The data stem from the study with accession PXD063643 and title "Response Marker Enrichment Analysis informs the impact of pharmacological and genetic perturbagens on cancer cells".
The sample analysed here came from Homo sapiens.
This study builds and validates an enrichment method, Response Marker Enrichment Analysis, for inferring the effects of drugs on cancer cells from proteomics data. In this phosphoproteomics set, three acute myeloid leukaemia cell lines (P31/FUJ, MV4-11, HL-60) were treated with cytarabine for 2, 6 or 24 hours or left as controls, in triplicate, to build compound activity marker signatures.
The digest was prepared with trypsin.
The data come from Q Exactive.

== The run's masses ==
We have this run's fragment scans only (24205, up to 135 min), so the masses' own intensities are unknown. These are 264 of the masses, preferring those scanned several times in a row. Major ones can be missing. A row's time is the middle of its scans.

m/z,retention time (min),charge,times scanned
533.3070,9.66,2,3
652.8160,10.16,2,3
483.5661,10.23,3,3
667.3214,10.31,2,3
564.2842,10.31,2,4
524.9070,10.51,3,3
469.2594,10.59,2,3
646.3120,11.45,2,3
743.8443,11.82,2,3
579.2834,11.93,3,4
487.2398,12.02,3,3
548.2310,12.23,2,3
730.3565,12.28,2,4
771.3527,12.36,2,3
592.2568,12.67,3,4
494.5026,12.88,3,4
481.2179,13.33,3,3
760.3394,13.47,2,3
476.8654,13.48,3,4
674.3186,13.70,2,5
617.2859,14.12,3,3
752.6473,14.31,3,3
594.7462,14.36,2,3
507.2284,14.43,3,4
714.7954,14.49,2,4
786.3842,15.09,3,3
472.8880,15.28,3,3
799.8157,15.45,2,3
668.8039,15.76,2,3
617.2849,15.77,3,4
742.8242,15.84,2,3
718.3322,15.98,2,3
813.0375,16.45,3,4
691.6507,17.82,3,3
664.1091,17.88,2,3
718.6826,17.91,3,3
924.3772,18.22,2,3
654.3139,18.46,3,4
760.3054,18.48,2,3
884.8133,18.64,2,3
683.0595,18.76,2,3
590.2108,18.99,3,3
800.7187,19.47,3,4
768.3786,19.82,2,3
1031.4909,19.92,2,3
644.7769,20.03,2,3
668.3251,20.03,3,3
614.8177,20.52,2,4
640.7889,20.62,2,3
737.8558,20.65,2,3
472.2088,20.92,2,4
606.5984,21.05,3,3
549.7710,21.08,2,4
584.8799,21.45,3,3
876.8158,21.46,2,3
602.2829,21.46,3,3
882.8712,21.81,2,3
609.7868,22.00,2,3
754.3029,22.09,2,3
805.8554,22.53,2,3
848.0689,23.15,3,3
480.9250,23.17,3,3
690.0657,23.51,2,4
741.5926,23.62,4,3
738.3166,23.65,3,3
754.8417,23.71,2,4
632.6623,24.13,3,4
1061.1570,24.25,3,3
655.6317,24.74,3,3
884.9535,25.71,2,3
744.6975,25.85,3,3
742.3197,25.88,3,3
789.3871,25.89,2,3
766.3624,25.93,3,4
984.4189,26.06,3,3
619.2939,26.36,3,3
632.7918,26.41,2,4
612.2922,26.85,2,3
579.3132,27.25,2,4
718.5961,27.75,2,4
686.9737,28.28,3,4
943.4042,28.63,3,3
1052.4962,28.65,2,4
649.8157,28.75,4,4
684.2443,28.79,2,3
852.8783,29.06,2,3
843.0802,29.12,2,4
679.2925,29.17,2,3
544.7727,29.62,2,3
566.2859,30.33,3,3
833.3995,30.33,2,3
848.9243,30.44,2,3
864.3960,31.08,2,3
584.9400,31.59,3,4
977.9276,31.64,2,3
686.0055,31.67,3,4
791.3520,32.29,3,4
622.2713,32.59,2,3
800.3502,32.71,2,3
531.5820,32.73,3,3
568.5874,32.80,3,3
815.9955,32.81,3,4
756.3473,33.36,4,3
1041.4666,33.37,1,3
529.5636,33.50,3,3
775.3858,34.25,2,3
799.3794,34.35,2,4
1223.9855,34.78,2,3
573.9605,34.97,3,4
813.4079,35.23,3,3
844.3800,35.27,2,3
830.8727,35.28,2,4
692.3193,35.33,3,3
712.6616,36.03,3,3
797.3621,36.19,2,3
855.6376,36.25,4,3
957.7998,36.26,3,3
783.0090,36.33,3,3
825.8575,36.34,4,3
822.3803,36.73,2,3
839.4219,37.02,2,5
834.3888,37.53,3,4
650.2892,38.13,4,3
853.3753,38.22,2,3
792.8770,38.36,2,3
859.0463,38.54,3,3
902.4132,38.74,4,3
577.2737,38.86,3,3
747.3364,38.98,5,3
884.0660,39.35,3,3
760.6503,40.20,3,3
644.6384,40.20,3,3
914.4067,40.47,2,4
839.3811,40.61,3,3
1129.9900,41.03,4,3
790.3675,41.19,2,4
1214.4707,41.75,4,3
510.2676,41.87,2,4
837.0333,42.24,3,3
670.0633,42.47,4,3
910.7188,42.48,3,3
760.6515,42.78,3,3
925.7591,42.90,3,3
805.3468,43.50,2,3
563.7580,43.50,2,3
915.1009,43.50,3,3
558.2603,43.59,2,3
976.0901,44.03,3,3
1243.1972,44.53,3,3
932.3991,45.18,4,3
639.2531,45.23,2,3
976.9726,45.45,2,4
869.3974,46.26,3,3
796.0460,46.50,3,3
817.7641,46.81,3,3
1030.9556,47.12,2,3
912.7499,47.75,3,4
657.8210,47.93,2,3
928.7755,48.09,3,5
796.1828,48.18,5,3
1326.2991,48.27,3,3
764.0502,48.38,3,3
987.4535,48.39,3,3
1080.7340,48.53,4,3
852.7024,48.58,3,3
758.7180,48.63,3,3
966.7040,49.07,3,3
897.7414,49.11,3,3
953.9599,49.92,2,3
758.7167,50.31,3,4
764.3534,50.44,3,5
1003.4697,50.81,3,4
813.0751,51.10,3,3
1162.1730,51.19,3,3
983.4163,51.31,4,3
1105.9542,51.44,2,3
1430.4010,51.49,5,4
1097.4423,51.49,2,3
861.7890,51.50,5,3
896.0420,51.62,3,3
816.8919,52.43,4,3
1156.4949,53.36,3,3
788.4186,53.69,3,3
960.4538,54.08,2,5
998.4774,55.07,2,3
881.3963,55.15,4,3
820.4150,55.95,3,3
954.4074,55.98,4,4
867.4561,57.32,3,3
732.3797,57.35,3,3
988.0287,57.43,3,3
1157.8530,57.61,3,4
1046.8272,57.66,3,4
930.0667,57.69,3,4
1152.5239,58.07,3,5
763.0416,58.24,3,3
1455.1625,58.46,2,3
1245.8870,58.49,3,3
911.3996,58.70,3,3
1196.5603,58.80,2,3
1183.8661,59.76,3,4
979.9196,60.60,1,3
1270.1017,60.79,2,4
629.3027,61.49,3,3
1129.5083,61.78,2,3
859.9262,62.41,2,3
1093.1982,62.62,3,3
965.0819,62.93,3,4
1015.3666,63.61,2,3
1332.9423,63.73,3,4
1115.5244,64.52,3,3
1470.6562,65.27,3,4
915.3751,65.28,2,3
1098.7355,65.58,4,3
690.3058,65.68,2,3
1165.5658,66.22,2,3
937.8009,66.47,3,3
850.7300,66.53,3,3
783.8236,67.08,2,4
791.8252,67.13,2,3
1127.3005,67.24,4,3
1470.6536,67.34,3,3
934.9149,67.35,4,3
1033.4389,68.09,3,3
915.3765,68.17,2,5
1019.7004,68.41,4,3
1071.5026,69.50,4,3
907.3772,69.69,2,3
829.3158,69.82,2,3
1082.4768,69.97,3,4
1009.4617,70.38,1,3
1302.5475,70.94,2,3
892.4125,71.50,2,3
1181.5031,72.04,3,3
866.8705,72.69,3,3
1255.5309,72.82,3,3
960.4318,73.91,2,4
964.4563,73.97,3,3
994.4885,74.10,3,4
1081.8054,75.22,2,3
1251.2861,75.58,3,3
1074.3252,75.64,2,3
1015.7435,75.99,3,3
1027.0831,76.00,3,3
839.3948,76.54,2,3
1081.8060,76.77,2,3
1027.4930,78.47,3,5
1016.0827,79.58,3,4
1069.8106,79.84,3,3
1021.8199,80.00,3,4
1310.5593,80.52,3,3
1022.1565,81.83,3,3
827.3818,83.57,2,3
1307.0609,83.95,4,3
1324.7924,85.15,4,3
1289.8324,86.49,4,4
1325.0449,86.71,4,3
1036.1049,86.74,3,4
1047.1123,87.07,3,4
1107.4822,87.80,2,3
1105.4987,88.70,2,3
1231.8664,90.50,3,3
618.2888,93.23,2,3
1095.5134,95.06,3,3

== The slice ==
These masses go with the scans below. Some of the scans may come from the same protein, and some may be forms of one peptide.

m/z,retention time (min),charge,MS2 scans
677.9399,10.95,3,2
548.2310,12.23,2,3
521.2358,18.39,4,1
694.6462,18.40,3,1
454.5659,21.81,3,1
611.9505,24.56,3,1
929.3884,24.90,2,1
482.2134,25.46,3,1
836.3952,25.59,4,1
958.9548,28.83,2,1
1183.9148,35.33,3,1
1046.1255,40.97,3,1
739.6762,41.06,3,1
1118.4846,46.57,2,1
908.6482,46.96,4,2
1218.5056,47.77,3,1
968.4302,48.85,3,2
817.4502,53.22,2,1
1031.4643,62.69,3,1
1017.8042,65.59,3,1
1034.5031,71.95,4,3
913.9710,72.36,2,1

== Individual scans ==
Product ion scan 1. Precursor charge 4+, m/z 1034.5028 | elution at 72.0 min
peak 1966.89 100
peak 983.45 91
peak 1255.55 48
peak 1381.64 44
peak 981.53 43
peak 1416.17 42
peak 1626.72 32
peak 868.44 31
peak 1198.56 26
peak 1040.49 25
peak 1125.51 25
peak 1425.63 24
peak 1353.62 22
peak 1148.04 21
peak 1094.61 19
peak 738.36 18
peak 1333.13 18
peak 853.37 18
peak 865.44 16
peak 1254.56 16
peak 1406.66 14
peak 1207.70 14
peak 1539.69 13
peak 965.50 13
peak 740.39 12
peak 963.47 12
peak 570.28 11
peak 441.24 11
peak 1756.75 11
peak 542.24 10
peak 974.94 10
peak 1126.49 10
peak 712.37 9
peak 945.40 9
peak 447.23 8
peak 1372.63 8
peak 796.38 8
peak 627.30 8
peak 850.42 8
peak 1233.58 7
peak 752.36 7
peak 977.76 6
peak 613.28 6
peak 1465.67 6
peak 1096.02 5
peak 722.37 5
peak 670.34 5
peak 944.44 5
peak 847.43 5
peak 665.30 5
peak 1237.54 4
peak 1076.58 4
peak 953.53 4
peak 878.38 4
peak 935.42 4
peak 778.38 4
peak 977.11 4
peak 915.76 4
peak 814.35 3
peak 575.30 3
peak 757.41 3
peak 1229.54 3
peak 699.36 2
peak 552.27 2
Top hit: IIPTLEEGLQLPS[+79.9663]PTATSQLPLESDAVEC[+57.0215]LNYQHYK
ID confidence: possible, 60%
Not ruled out: IIPTLEEGLQLPSPT[+79.9663]ATSQLPLESDAVEC[+57.0215]LNYQHYK (unlikely, 15%); IIPTLEEGLQLPSPTATS[+79.9663]QLPLESDAVEC[+57.0215]LNYQHYK (unlikely, 5%); another sequence or form (unlikely, 20%)
Localization is not certain.
What each peak is (best match):
- 983.45: y16++
- 1626.72: y13
- 1125.51: y8
- 1353.62: y10
- 1094.61: b10
- 738.36: y5
- 1254.56: y9
- 1406.66: y11-H2O
- 1207.70: b11
- 1539.69: y12
- 965.50: y7
- 570.28: internal PTLEE
- 974.94: y16-NH3++
- 447.23: y3
- 627.30: internal PTLEEG
- 1233.58: y21++
- 613.28: internal PLESDA
- 1237.54: y9-NH3
- 1076.58: b10-H2O
- 878.38: y14++
- 575.30: y4

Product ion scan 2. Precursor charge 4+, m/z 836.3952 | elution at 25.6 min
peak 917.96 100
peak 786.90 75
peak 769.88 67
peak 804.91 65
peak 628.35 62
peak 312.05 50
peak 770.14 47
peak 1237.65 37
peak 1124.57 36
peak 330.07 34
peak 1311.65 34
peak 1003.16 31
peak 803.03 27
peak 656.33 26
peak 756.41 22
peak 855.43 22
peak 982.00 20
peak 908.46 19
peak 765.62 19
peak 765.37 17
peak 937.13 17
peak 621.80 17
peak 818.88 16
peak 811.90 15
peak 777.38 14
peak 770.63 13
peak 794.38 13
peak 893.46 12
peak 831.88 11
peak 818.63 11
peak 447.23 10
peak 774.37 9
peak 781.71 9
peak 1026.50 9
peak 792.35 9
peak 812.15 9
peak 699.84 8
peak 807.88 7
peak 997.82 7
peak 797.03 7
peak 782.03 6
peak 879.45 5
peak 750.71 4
Top hit: APS[+79.9663]PTSSAGEEGTKKPEPLSPASYHQPEGVAR
ID confidence: possible, 50%
Not ruled out: APSPTSS[+79.9663]AGEEGTKKPEPLSPASYHQPEGVAR (unlikely, 15%); APSPTS[+79.9663]SAGEEGTKKPEPLSPASYHQPEGVAR (unlikely, 15%); APSPT[+79.9663]SSAGEEGTKKPEPLSPASYHQPEGVAR (unlikely, 10%); another sequence or form (unlikely, 10%)
Localization is not certain.
What each peak is (best match):
- 917.96: y17++
- 804.91: y15++
- 628.35: y6
- 1311.65: y12
- 1003.16: y29+++
- 656.33: y12++
- 756.41: y7
- 855.43: y24+++
- 982.00: y18++
- 937.13: y27+++
- 811.90: precursor-H3PO4++++
- 893.46: y8
- 831.88: precursor-H2O++++
- 447.23: y8++
- 812.15: precursor-H3PO4++++ 13C
- 699.84: y13++

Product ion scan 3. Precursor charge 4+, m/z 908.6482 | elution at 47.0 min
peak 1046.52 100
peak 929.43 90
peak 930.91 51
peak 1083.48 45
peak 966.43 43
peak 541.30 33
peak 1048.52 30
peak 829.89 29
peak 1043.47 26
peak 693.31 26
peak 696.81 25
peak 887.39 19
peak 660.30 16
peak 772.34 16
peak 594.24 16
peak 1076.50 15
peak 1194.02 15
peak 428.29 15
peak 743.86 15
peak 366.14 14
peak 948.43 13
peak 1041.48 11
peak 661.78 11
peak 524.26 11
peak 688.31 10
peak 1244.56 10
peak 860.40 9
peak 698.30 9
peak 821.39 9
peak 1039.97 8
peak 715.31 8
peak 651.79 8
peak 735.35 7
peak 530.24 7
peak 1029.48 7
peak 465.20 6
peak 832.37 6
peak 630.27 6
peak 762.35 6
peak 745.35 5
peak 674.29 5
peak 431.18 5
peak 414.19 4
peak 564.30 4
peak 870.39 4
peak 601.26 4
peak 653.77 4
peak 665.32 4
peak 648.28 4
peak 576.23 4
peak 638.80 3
Top hit: YSDVEVPASVTGYSFASDGDSGTC[+57.0215]S[+79.9663]PLRHSFQK
ID confidence: possible, 60%
Not ruled out: YSDVEVPASVTGYSFASDGDSGTC[+57.0215]SPLRHS[+79.9663]FQK (unlikely, 30%)
Localization is not certain.
What each peak is (best match):
- 930.91: y17-H3PO4++
- 1083.48: y20-H3PO4++
- 966.43: y18-H3PO4++
- 541.30: y9-H3PO4++
- 829.89: y15-H3PO4++
- 693.31: b6
- 887.39: y16-H3PO4++
- 594.24: b5
- 743.86: y13-H3PO4++
- 948.43: b9
- 1039.97: y19-H3PO4++
- 1029.48: b10-H2O
- 465.20: b4
- 576.23: b5-H2O

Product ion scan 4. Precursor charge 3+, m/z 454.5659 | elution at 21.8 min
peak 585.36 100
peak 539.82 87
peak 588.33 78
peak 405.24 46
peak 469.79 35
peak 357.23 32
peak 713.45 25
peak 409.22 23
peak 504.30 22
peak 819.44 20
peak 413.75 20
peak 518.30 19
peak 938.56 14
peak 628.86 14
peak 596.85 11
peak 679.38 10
Top hit: ANAS[+79.9663]PQKPLDLK
ID confidence: confident, 99%
What each peak is:
- 585.36: y5
- 539.82: y10-H3PO4++
- 469.79: y8++
- 357.23: y6++
- 713.45: y6
- 504.30: y9-H3PO4++
- 938.56: y8
- 679.38: internal PQKPLD

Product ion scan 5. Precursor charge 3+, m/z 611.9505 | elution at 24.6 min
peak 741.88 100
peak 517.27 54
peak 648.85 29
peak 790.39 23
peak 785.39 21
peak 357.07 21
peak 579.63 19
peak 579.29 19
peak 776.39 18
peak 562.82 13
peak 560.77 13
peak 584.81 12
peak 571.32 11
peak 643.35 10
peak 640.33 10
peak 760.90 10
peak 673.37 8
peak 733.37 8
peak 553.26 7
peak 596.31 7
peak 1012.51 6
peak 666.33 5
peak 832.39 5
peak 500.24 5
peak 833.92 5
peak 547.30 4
Top hit: S[+79.9663]PSWQRPNQGVPSTGR
ID confidence: probable, 95%
Not ruled out: SPS[+79.9663]WQRPNQGVPSTGR (unlikely, 5%)
Localization is not certain.
What each peak is (best match):
- 741.88: y13++
- 517.27: y5
- 648.85: y12++
- 785.39: y14++
- 579.29: precursor-H3PO4+++
- 776.39: y14-H2O++
- 560.77: b10-H3PO4++
- 584.81: y11++
- 640.33: y12-NH3++
- 673.37: y7
- 733.37: y13-NH3++
- 1012.51: y10
- 500.24: y5-NH3
- 833.92: y15++

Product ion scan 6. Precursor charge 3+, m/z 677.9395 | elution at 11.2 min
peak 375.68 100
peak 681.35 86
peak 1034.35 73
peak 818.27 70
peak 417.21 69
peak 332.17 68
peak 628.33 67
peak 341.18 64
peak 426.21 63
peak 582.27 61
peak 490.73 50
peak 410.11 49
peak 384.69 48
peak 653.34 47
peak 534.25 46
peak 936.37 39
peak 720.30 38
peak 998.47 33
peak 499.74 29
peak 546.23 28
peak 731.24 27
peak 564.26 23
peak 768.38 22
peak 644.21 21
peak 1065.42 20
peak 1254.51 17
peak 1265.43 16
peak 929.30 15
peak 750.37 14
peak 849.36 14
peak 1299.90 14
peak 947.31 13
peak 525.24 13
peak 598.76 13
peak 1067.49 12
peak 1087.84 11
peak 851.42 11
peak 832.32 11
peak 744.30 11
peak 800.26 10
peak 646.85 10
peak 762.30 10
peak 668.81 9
Top hit: RGGHSSVSTESESSSFHSS[+79.9663]
ID confidence: probable, 90%
Not ruled out: RGGHSSVSTESESSSFHS[+79.9663]S (unlikely, 5%)
Localization is not certain.
What each peak is (best match):
- 375.68: b8-H2O++
- 681.35: b7
- 1034.35: y9
- 818.27: y7
- 332.17: b7-H2O++
- 341.18: b7++
- 426.21: b9-H2O++
- 582.27: b6
- 490.73: b10-H2O++
- 410.11: y3
- 384.69: b8++
- 534.25: b11-H2O++
- 936.37: y9-H3PO4
- 720.30: y7-H3PO4
- 998.47: b10
- 499.74: b10++
- 546.23: y5-H3PO4
- 731.24: y6
- 564.26: b6-H2O
- 768.38: b8
- 644.21: y5
- 1065.42: y10-H3PO4
- 929.30: y8-H2O
- 750.37: b8-H2O
- 947.31: y8
- 1067.49: b11-H2O
- 851.42: b9-H2O
- 800.26: y7-H2O

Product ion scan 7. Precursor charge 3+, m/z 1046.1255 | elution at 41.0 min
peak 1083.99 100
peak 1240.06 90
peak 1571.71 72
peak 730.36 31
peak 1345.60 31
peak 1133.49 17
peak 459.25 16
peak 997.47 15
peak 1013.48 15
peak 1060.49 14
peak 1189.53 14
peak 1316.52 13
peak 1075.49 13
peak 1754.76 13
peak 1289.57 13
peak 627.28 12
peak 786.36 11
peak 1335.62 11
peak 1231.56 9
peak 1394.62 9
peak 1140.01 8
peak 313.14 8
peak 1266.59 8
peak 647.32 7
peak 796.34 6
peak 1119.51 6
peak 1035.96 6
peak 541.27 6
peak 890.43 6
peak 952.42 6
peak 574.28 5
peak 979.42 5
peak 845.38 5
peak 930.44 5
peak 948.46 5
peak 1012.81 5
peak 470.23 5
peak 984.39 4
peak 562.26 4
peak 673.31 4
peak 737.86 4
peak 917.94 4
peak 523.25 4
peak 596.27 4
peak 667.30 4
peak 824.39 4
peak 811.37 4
Top hit: SLASEAPSQPSLNGGS[+79.9663]PEGVESQDGVDHFR with an M+2 precursor
ID confidence: possible, 60%
Not ruled out: SLASEAPSQPS[+79.9663]LNGGSPEGVESQDGVDHFR with an M+2 precursor (unlikely, 10%); SLASEAPS[+79.9663]QPSLNGGSPEGVESQDGVDHFR with an M+2 precursor (unlikely, 5%); S[+79.9663]LASEAPSQPSLN[+0.9840]GGSPEGVESQDGVDHFR with an M+1 precursor (unlikely, 5%); another sequence or form (unlikely, 20%)
What each peak is (best match):
- 1571.71: y14
- 730.36: y6
- 1345.60: y12
- 459.25: y3
- 1060.49: y9
- 1189.53: y10
- 1754.76: y17-H3PO4
- 786.36: y14++
- 541.27: b6-H2O
- 574.28: y4
- 845.38: y7
- 1012.81: precursor-H3PO4+++
- 470.23: b5-H2O
- 673.31: y12++

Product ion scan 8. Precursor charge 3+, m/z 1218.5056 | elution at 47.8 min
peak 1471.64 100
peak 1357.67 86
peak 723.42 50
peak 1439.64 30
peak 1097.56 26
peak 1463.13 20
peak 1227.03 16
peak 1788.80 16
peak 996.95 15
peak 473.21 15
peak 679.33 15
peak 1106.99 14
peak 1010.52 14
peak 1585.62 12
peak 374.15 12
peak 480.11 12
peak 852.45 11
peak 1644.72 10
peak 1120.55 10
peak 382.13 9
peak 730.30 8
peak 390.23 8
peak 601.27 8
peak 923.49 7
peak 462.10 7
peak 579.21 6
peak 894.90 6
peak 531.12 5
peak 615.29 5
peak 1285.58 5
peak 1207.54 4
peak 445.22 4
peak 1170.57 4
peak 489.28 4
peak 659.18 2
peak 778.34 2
Top hit: QGS[+79.9663]GSSQPM[+15.9949]EVQEGYGFGSGDDPYSSAEPHVSGVK
ID confidence: possible, 40%
Not ruled out: QGSGS[+79.9663]SQPM[+15.9949]EVQEGYGFGSGDDPYSSAEPHVSGVK (unlikely, 35%); QGSGSS[+79.9663]QPM[+15.9949]EVQEGYGFGSGDDPYSSAEPHVSGVK (unlikely, 15%)
Localization is not certain.
What each peak is (best match):
- 1471.64: y28++
- 1357.67: y13
- 723.42: y7
- 1439.64: y28-CH4SO++
- 1097.56: y11
- 1463.13: y28-NH3++
- 1227.03: y24-NH3++
- 1788.80: y18
- 996.95: y20++
- 473.21: internal PM[+15.9949]EV
- 679.33: y13++
- 1106.99: y22++
- 1010.52: y10
- 480.11: b5-NH3
- 852.45: y8
- 730.30: internal PM[+15.9949]EVQE
- 923.49: y9
- 894.90: y18++

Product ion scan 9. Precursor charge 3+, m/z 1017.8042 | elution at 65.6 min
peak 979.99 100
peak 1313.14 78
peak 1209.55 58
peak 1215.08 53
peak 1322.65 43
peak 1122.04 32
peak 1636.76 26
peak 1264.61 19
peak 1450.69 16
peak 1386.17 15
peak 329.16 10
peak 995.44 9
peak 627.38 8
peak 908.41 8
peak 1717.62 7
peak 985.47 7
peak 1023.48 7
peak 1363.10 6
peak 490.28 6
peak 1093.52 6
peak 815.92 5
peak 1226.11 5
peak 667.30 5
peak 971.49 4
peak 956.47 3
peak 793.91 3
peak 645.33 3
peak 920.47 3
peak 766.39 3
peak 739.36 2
Top hit: SPGSPVGEGTGS[+79.9663]PPKWQIGEQEFEALMR
ID confidence: likely, 70%
Not ruled out: SPGSPVGEGT[+79.9663]GSPPKWQIGEQEFEALMR (unlikely, 20%)
Localization is not certain.
What each peak is (best match):
- 979.99: y16++
- 1313.14: y24-H3PO4++
- 1209.55: y10
- 1215.08: y22-H3PO4++
- 1322.65: y11
- 1122.04: y20-H3PO4++
- 1636.76: y13
- 1264.61: y23-H3PO4++
- 1450.69: y12
- 995.44: b12-H3PO4
- 908.41: b11-H2O
- 1023.48: y8
- 490.28: y4
- 1093.52: y19-H3PO4++
- 971.49: y16-NH3++
- 766.39: y6

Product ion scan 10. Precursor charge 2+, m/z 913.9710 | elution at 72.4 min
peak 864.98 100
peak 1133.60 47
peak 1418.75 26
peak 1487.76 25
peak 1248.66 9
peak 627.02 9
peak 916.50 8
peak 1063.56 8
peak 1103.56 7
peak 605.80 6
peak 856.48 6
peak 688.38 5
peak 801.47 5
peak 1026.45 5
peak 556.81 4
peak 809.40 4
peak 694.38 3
Top hit: KLS[+79.9663]GLNAFDIAEELVK
ID confidence: confident, 99%
What each peak is:
- 864.98: precursor-H3PO4++
- 1418.75: y13
- 1487.76: y14-H3PO4
- 1248.66: y11
- 916.50: y8
- 1063.56: y9
- 605.80: b11++
- 688.38: y6
- 801.47: y7
- 1026.45: b9
- 556.81: b11-H3PO4++

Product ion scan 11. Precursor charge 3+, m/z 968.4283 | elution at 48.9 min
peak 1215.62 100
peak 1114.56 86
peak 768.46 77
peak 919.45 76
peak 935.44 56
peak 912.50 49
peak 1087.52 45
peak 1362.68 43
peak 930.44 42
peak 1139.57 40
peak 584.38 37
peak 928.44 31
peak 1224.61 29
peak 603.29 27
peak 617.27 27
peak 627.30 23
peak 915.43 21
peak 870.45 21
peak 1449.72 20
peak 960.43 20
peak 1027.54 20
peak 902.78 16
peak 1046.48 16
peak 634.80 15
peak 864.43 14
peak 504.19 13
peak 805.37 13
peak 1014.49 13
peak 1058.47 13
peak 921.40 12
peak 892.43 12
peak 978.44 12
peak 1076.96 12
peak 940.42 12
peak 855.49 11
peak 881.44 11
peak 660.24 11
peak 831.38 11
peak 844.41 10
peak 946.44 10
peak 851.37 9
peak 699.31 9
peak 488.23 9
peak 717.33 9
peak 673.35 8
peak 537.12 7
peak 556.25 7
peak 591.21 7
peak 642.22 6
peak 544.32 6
Top hit: M[+15.9949]QNNSSPSIS[+79.9663]PNTSFTSDGSPSPLGGIK
ID confidence: unlikely, 35%
Not ruled out: M[+15.9949]QNNSS[+79.9663]PSISPNTSFTSDGSPSPLGGIK (unlikely, 35%); M[+15.9949]QNNSSPS[+79.9663]ISPNTSFTSDGSPSPLGGIK (unlikely, 10%); another sequence or form (unlikely, 20%)
Localization is not certain.
What each peak is (best match):
- 1215.62: y13
- 1114.56: y12
- 768.46: y8
- 912.50: y10
- 1362.68: y14
- 584.38: y6
- 1449.72: y15
- 1027.54: y11
- 504.19: b4
- 855.49: y9
- 881.44: y18++
- 660.24: b6-H2O
- 591.21: b5

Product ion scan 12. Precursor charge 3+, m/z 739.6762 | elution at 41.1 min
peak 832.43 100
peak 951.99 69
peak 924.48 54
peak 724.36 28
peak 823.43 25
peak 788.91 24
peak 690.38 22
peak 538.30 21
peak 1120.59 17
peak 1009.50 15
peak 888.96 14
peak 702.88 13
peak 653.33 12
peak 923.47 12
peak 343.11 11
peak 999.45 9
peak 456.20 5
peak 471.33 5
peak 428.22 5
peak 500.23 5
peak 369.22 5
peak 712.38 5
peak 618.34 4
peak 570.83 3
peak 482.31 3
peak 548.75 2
Top hit: TDGS[+79.9663]ISGDRQPVTVADYISR
ID confidence: confident, 99%
What each peak is:
- 832.43: y15++
- 951.99: y18-H3PO4++
- 924.48: y8
- 724.36: y6
- 823.43: y7
- 788.91: y14++
- 538.30: y4
- 1120.59: y10
- 1009.50: y19-H3PO4++
- 888.96: y16++
- 702.88: y12++
- 653.33: y5
- 923.47: y17-H3PO4++
- 999.45: b10-H3PO4
- 456.20: b5-H3PO4
- 500.23: b10-H3PO4++
- 548.75: b11-H3PO4++

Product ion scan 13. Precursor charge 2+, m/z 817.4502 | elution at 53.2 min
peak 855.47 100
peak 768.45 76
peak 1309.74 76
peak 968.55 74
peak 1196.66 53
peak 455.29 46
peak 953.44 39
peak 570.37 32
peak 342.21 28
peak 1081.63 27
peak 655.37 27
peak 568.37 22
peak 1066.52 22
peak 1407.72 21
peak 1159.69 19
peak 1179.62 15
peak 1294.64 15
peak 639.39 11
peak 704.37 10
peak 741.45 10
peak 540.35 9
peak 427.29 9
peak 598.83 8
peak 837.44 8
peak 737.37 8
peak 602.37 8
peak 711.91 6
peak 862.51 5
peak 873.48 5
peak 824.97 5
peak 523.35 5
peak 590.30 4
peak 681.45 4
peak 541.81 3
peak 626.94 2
Top hit: IILDLISES[+79.9663]PIKGR
ID confidence: confident, 99%
What each peak is:
- 855.47: y8-H3PO4
- 768.45: precursor-H3PO4++
- 1309.74: y12-H3PO4
- 968.55: y9-H3PO4
- 1196.66: y11-H3PO4
- 455.29: b4
- 953.44: y8
- 570.37: y5
- 1081.63: y10-H3PO4
- 655.37: y12-H3PO4++
- 568.37: b5
- 1066.52: y9
- 1407.72: y12
- 1179.62: y10
- 1294.64: y11
- 639.39: y6-H3PO4
- 704.37: y12++
- 427.29: a4
- 598.83: y11-H3PO4++
- 737.37: y6
- 711.91: y13-H3PO4++
- 590.30: y10++
- 681.45: b6

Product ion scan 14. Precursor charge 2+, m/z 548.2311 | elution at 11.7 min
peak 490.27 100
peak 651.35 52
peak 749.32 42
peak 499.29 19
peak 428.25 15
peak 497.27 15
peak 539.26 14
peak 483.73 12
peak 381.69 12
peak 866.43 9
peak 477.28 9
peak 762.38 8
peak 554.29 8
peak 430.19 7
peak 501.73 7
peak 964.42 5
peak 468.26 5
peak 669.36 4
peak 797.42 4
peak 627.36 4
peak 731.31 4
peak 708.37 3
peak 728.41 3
Top hit: MSQPGS[+79.9663]PSPK
ID confidence: probable, 95%
What each peak is:
- 651.35: y7-H3PO4
- 749.32: y7
- 428.25: y4
- 497.27: y5-H3PO4
- 866.43: y9-H3PO4
- 554.29: y6-H3PO4
- 430.19: y8-H2O++
- 964.42: y9
- 731.31: y7-H2O

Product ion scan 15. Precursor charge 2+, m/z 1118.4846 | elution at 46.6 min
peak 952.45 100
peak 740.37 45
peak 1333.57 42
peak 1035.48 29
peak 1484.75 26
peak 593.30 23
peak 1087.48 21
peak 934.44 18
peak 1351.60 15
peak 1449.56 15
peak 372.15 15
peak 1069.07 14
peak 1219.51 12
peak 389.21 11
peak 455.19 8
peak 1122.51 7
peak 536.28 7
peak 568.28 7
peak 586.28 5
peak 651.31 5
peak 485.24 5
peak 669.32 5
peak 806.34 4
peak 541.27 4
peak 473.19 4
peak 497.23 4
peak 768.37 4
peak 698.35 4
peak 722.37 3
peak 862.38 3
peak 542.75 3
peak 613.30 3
Top hit: IGGDAATTVNNST[+79.9663]PDFGFGGQK with an M+2 precursor
ID confidence: possible, 50%
Not ruled out: IGGDAATT[+79.9663]VN[+0.9840]NSTPDFGFGGQK with an M+1 precursor (unlikely, 10%); IGGDAATT[+79.9663]VNN[+0.9840]STPDFGFGGQK with an M+1 precursor (unlikely, 10%); IGGDAATTVNNS[+79.9663]TPDFGFGGQK with an M+2 precursor (unlikely, 10%); another sequence or form (unlikely, 20%)
What each peak is (best match):
- 952.45: y9
- 740.37: y7
- 1035.48: y10-H3PO4
- 593.30: y6
- 934.44: y9-H2O
- 389.21: y4
- 1122.51: y11-H3PO4
- 536.28: y5
- 568.28: b7-H2O
- 586.28: b7
- 485.24: b6
- 669.32: b8-H2O
- 768.37: b9-H2O

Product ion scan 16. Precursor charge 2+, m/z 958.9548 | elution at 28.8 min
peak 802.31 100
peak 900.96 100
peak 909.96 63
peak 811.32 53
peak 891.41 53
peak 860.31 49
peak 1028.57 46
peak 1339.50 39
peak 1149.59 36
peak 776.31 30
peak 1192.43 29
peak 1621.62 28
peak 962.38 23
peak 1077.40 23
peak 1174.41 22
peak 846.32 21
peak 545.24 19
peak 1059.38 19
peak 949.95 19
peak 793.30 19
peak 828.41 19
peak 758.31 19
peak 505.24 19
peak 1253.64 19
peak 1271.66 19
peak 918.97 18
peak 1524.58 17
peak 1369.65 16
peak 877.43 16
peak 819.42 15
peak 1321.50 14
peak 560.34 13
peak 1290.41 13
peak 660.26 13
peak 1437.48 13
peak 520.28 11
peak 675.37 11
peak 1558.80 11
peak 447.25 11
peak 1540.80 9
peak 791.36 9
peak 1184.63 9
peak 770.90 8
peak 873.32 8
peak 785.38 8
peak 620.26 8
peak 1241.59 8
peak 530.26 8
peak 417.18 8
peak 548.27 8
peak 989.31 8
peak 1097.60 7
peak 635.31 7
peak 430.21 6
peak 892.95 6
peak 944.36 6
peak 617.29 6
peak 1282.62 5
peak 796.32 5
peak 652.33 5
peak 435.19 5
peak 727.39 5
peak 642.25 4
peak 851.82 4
Top hit: YPSSISSS[+79.9663]PQKDLTQAK
ID confidence: probable, 95%
What each peak is:
- 909.96: precursor-H3PO4++
- 1028.57: y9
- 949.95: precursor-H2O++
- 1271.66: y12-H3PO4
- 1369.65: y12
- 877.43: y16++
- 560.34: y5
- 520.28: a5
- 675.37: y6
- 1558.80: y15-H3PO4
- 447.25: y4
- 791.36: b8-H3PO4
- 1184.63: y11-H3PO4
- 785.38: y14++
- 530.26: b5-H2O
- 417.18: b4-H2O
- 548.27: b5
- 1097.60: y10-H3PO4
- 635.31: b6
- 617.29: b6-H2O
- 1282.62: y11
- 435.19: b4

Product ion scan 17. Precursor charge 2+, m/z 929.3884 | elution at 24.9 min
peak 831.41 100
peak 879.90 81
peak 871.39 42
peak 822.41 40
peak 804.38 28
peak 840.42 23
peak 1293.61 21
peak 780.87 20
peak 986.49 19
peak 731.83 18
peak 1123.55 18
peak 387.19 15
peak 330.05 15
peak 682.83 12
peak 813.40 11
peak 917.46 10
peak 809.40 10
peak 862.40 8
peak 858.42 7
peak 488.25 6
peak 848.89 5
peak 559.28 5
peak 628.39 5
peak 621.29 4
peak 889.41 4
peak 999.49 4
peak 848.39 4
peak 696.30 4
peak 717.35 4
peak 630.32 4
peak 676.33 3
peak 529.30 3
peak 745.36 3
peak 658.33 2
Top hit: TPVAS[+79.9663]THS[+79.9663]ISSAATPDR
ID confidence: possible, 45%
Not ruled out: T[+79.9663]PVASTHS[+79.9663]ISSAATPDR (possible, 40%); TPVAST[+79.9663]HS[+79.9663]ISSAATPDR (unlikely, 10%)
Localization is not certain.
What each peak is (best match):
- 804.38: y8
- 986.49: y10-H3PO4
- 1123.55: y11-H3PO4
- 387.19: y3
- 917.46: y9
- 488.25: y4
- 559.28: y5
- 696.30: y13-H3PO4++
- 717.35: y7
- 630.32: y6
- 676.33: b7-H3PO4

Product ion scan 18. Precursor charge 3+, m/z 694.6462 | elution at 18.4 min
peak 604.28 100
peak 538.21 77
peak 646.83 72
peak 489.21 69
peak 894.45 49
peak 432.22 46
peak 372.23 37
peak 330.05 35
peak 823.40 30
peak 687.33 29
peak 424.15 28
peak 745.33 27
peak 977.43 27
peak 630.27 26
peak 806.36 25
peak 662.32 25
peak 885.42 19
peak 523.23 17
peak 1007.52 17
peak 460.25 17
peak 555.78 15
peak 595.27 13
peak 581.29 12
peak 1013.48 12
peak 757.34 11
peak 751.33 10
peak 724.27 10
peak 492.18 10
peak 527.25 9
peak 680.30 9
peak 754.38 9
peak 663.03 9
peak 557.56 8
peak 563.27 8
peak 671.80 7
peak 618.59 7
Top hit: RPS[+79.9663]HC[+57.0215]ELDLAEGHQPQK
ID confidence: probable, 90%
What each peak is:
- 538.21: b8++
- 489.21: b8-H3PO4++
- 894.45: y8
- 372.23: y3
- 823.40: y7
- 424.15: b6++
- 977.43: b8-H3PO4
- 630.27: b10++
- 1007.52: y9
- 460.25: b4-H3PO4
- 581.29: b10-H3PO4++

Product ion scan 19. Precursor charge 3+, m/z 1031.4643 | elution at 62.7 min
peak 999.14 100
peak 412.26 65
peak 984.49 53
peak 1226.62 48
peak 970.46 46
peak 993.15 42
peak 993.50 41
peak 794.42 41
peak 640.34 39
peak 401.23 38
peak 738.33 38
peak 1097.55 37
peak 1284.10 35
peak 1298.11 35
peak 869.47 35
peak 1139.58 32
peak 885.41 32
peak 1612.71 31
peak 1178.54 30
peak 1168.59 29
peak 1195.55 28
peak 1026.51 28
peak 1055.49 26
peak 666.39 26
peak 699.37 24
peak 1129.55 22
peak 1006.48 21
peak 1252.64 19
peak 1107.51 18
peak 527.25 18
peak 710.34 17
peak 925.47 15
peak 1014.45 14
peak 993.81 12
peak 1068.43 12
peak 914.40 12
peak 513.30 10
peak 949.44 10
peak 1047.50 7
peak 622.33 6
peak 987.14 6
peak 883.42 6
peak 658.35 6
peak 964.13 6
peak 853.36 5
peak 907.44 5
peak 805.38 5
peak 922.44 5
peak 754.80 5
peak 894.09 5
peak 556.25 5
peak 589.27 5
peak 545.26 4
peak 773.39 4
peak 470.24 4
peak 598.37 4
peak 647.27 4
Top hit: DSLLDGHFVLATLSDTDSHSQDLGS[+79.9663]PER
ID confidence: confident, 98%
What each peak is:
- 984.49: b9
- 970.46: y9-H3PO4
- 640.34: y6-H3PO4
- 738.33: b7
- 1097.55: b10
- 885.41: b8
- 1612.71: y15-H3PO4
- 1168.59: b11
- 1055.49: y20-H3PO4++
- 1107.51: y10-H3PO4
- 527.25: y5-H3PO4
- 710.34: a7
- 1068.43: y9
- 949.44: y18-H3PO4++
- 1047.50: b20-H2O++
- 883.42: y8-H3PO4
- 853.36: y7
- 754.80: y13++
- 470.24: y4-H3PO4

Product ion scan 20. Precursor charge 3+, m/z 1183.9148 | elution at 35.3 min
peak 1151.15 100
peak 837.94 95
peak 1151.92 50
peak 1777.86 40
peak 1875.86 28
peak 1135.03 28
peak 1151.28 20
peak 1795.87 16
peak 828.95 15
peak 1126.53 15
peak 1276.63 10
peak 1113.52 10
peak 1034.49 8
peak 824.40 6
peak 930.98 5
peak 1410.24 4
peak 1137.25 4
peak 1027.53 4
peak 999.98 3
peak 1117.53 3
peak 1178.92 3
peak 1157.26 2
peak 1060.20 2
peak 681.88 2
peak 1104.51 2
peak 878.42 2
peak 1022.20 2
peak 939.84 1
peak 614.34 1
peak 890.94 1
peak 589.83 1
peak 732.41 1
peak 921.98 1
Top hit: WGQPPS[+79.9663]PTPVPRPPDADPNTPSPKPLEGRPER
ID confidence: unlikely, 35%
Not ruled out: WGQPPSPT[+79.9663]PVPRPPDADPNTPSPKPLEGRPER (unlikely, 20%); another sequence or form (possible, 45%)
Localization is not certain.
What each peak is (best match):
- 837.94: y15++
- 1777.86: b17-H3PO4
- 1875.86: b17
- 1151.28: precursor-H3PO4+++
- 828.95: y15-H2O++
- 930.98: y17++
- 1060.20: y29+++
- 681.88: y12++
- 614.34: y5
- 589.83: y10++
- 732.41: y13++
- 921.98: y17-H2O++

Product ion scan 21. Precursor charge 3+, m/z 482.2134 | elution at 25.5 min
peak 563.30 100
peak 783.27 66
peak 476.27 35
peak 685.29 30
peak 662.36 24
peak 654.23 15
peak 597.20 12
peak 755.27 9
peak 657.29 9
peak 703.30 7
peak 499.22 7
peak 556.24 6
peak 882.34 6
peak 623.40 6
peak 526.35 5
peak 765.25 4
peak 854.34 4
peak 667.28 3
Top hit: SRS[+79.9663]GEGEVSGLMR
ID confidence: likely, 65%
Not ruled out: S[+79.9663]RSGEGEVSGLMR (unlikely, 25%)
Localization is not certain.
What each peak is (best match):
- 563.30: y5
- 783.27: b7
- 476.27: y4
- 685.29: b7-H3PO4
- 662.36: y6
- 654.23: b6
- 597.20: b5
- 755.27: a7
- 499.22: b5-H3PO4
- 556.24: b6-H3PO4
- 882.34: b8
- 765.25: b7-H2O
- 854.34: a8

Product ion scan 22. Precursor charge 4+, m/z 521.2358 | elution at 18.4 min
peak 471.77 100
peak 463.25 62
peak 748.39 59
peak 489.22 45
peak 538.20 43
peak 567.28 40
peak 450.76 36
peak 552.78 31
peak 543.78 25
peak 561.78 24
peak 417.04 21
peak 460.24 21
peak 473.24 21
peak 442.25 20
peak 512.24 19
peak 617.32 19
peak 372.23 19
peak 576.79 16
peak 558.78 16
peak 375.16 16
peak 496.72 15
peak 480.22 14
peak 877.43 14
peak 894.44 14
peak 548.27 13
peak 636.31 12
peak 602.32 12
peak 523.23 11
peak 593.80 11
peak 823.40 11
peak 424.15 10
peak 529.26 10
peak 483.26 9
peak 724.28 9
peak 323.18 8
The same neutral mass as scan 18, at another charge and at about the same time. Recurring here: that scan's b6++, b8++, y3, y7 and y8.
Top hit: RPS[+79.9663]HC[+57.0215]ELDLAEGHQPQK
ID confidence: confident, 99%
What each peak is:
- 489.22: b8-H3PO4++
- 538.20: b8++
- 552.78: y10-H2O++
- 561.78: y10++
- 460.24: b4-H3PO4
- 372.23: y3
- 375.16: b6-H3PO4++
- 877.43: y8-NH3
- 894.44: y8
- 823.40: y7
- 424.15: b6++
- 483.26: y4-NH3
- 323.18: b3-H3PO4

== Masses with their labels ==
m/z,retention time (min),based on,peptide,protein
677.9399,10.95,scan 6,RGGHSSVSTESESSSFHSS[+79.9663] (site uncertain),CXCR4
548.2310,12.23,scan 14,MSQPGS[+79.9663]PSPK,CHD4
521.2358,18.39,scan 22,RPS[+79.9663]HC[+57.0215]ELDLAEGHQPQK,LYL1
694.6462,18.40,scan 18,RPS[+79.9663]HC[+57.0215]ELDLAEGHQPQK,LYL1
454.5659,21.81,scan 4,ANAS[+79.9663]PQKPLDLK,NCOR2
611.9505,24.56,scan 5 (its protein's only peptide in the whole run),S[+79.9663]PSWQRPNQGVPSTGR (site uncertain),PDLIM5 (rests on one peptide)
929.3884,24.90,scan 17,TPVAS[+79.9663]THS[+79.9663]ISSAATPDR (site uncertain),MARK3
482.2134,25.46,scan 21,SRS[+79.9663]GEGEVSGLMR (site uncertain),TRIM28
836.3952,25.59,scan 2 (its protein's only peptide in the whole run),APS[+79.9663]PTSSAGEEGTKKPEPLSPASYHQPEGVAR (site uncertain),MTCL2 (rests on one peptide)
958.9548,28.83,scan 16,YPSSISSS[+79.9663]PQKDLTQAK,UBAP2L
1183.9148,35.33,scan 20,WGQPPS[+79.9663]PTPVPRPPDADPNTPSPKPLEGRPER (only a guess),"CHD4, if the peptide is right"
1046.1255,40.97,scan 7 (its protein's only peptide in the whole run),SLASEAPSQPSLNGGS[+79.9663]PEGVESQDGVDHFR with an M+2 precursor (uncertain),"IGHMBP2, if the peptide is right (rests on one peptide)"
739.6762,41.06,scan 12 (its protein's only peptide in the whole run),TDGS[+79.9663]ISGDRQPVTVADYISR,FXR2 (rests on one peptide)
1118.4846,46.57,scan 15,IGGDAATTVNNST[+79.9663]PDFGFGGQK with an M+2 precursor (modification uncertain),KHSRP
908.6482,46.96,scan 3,YSDVEVPASVTGYSFASDGDSGTC[+57.0215]S[+79.9663]PLRHSFQK (site uncertain),ADD1
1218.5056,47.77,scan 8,QGS[+79.9663]GSSQPM[+15.9949]EVQEGYGFGSGDDPYSSAEPHVSGVK (site uncertain),TRIM28
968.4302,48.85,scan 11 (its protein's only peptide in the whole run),M[+15.9949]QNNSSPSIS[+79.9663]PNTSFTSDGSPSPLGGIK (site uncertain),XRN2 (rests on one peptide)
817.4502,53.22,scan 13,IILDLISES[+79.9663]PIKGR,HNRNPK
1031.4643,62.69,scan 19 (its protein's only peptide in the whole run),DSLLDGHFVLATLSDTDSHSQDLGS[+79.9663]PER,RAD9A (rests on one peptide)
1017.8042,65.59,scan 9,SPGSPVGEGTGS[+79.9663]PPKWQIGEQEFEALMR (site uncertain),ADD1
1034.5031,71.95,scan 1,IIPTLEEGLQLPS[+79.9663]PTATSQLPLESDAVEC[+57.0215]LNYQHYK (site uncertain),HNRNPK
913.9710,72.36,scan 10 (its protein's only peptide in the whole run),KLS[+79.9663]GLNAFDIAEELVK,MBD3 (rests on one peptide)

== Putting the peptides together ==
- Scans 1 and 13: 2 peptides of Heterogeneous nuclear ribonucleoprotein K (HNRNPK, P61978). These scans cover residues 104-139 and 208-221 of its 463 residues.
- Scans 3 and 9: 2 peptides of Alpha-adducin (ADD1, P35611). These scans cover residues 355-382 and 407-439 of its 737 residues.
- Scans 8 and 21: 2 peptides of Transcription intermediary factor 1-beta (TRIM28, Q13263). These scans cover residues 435-469 and 471-483 of its 835 residues.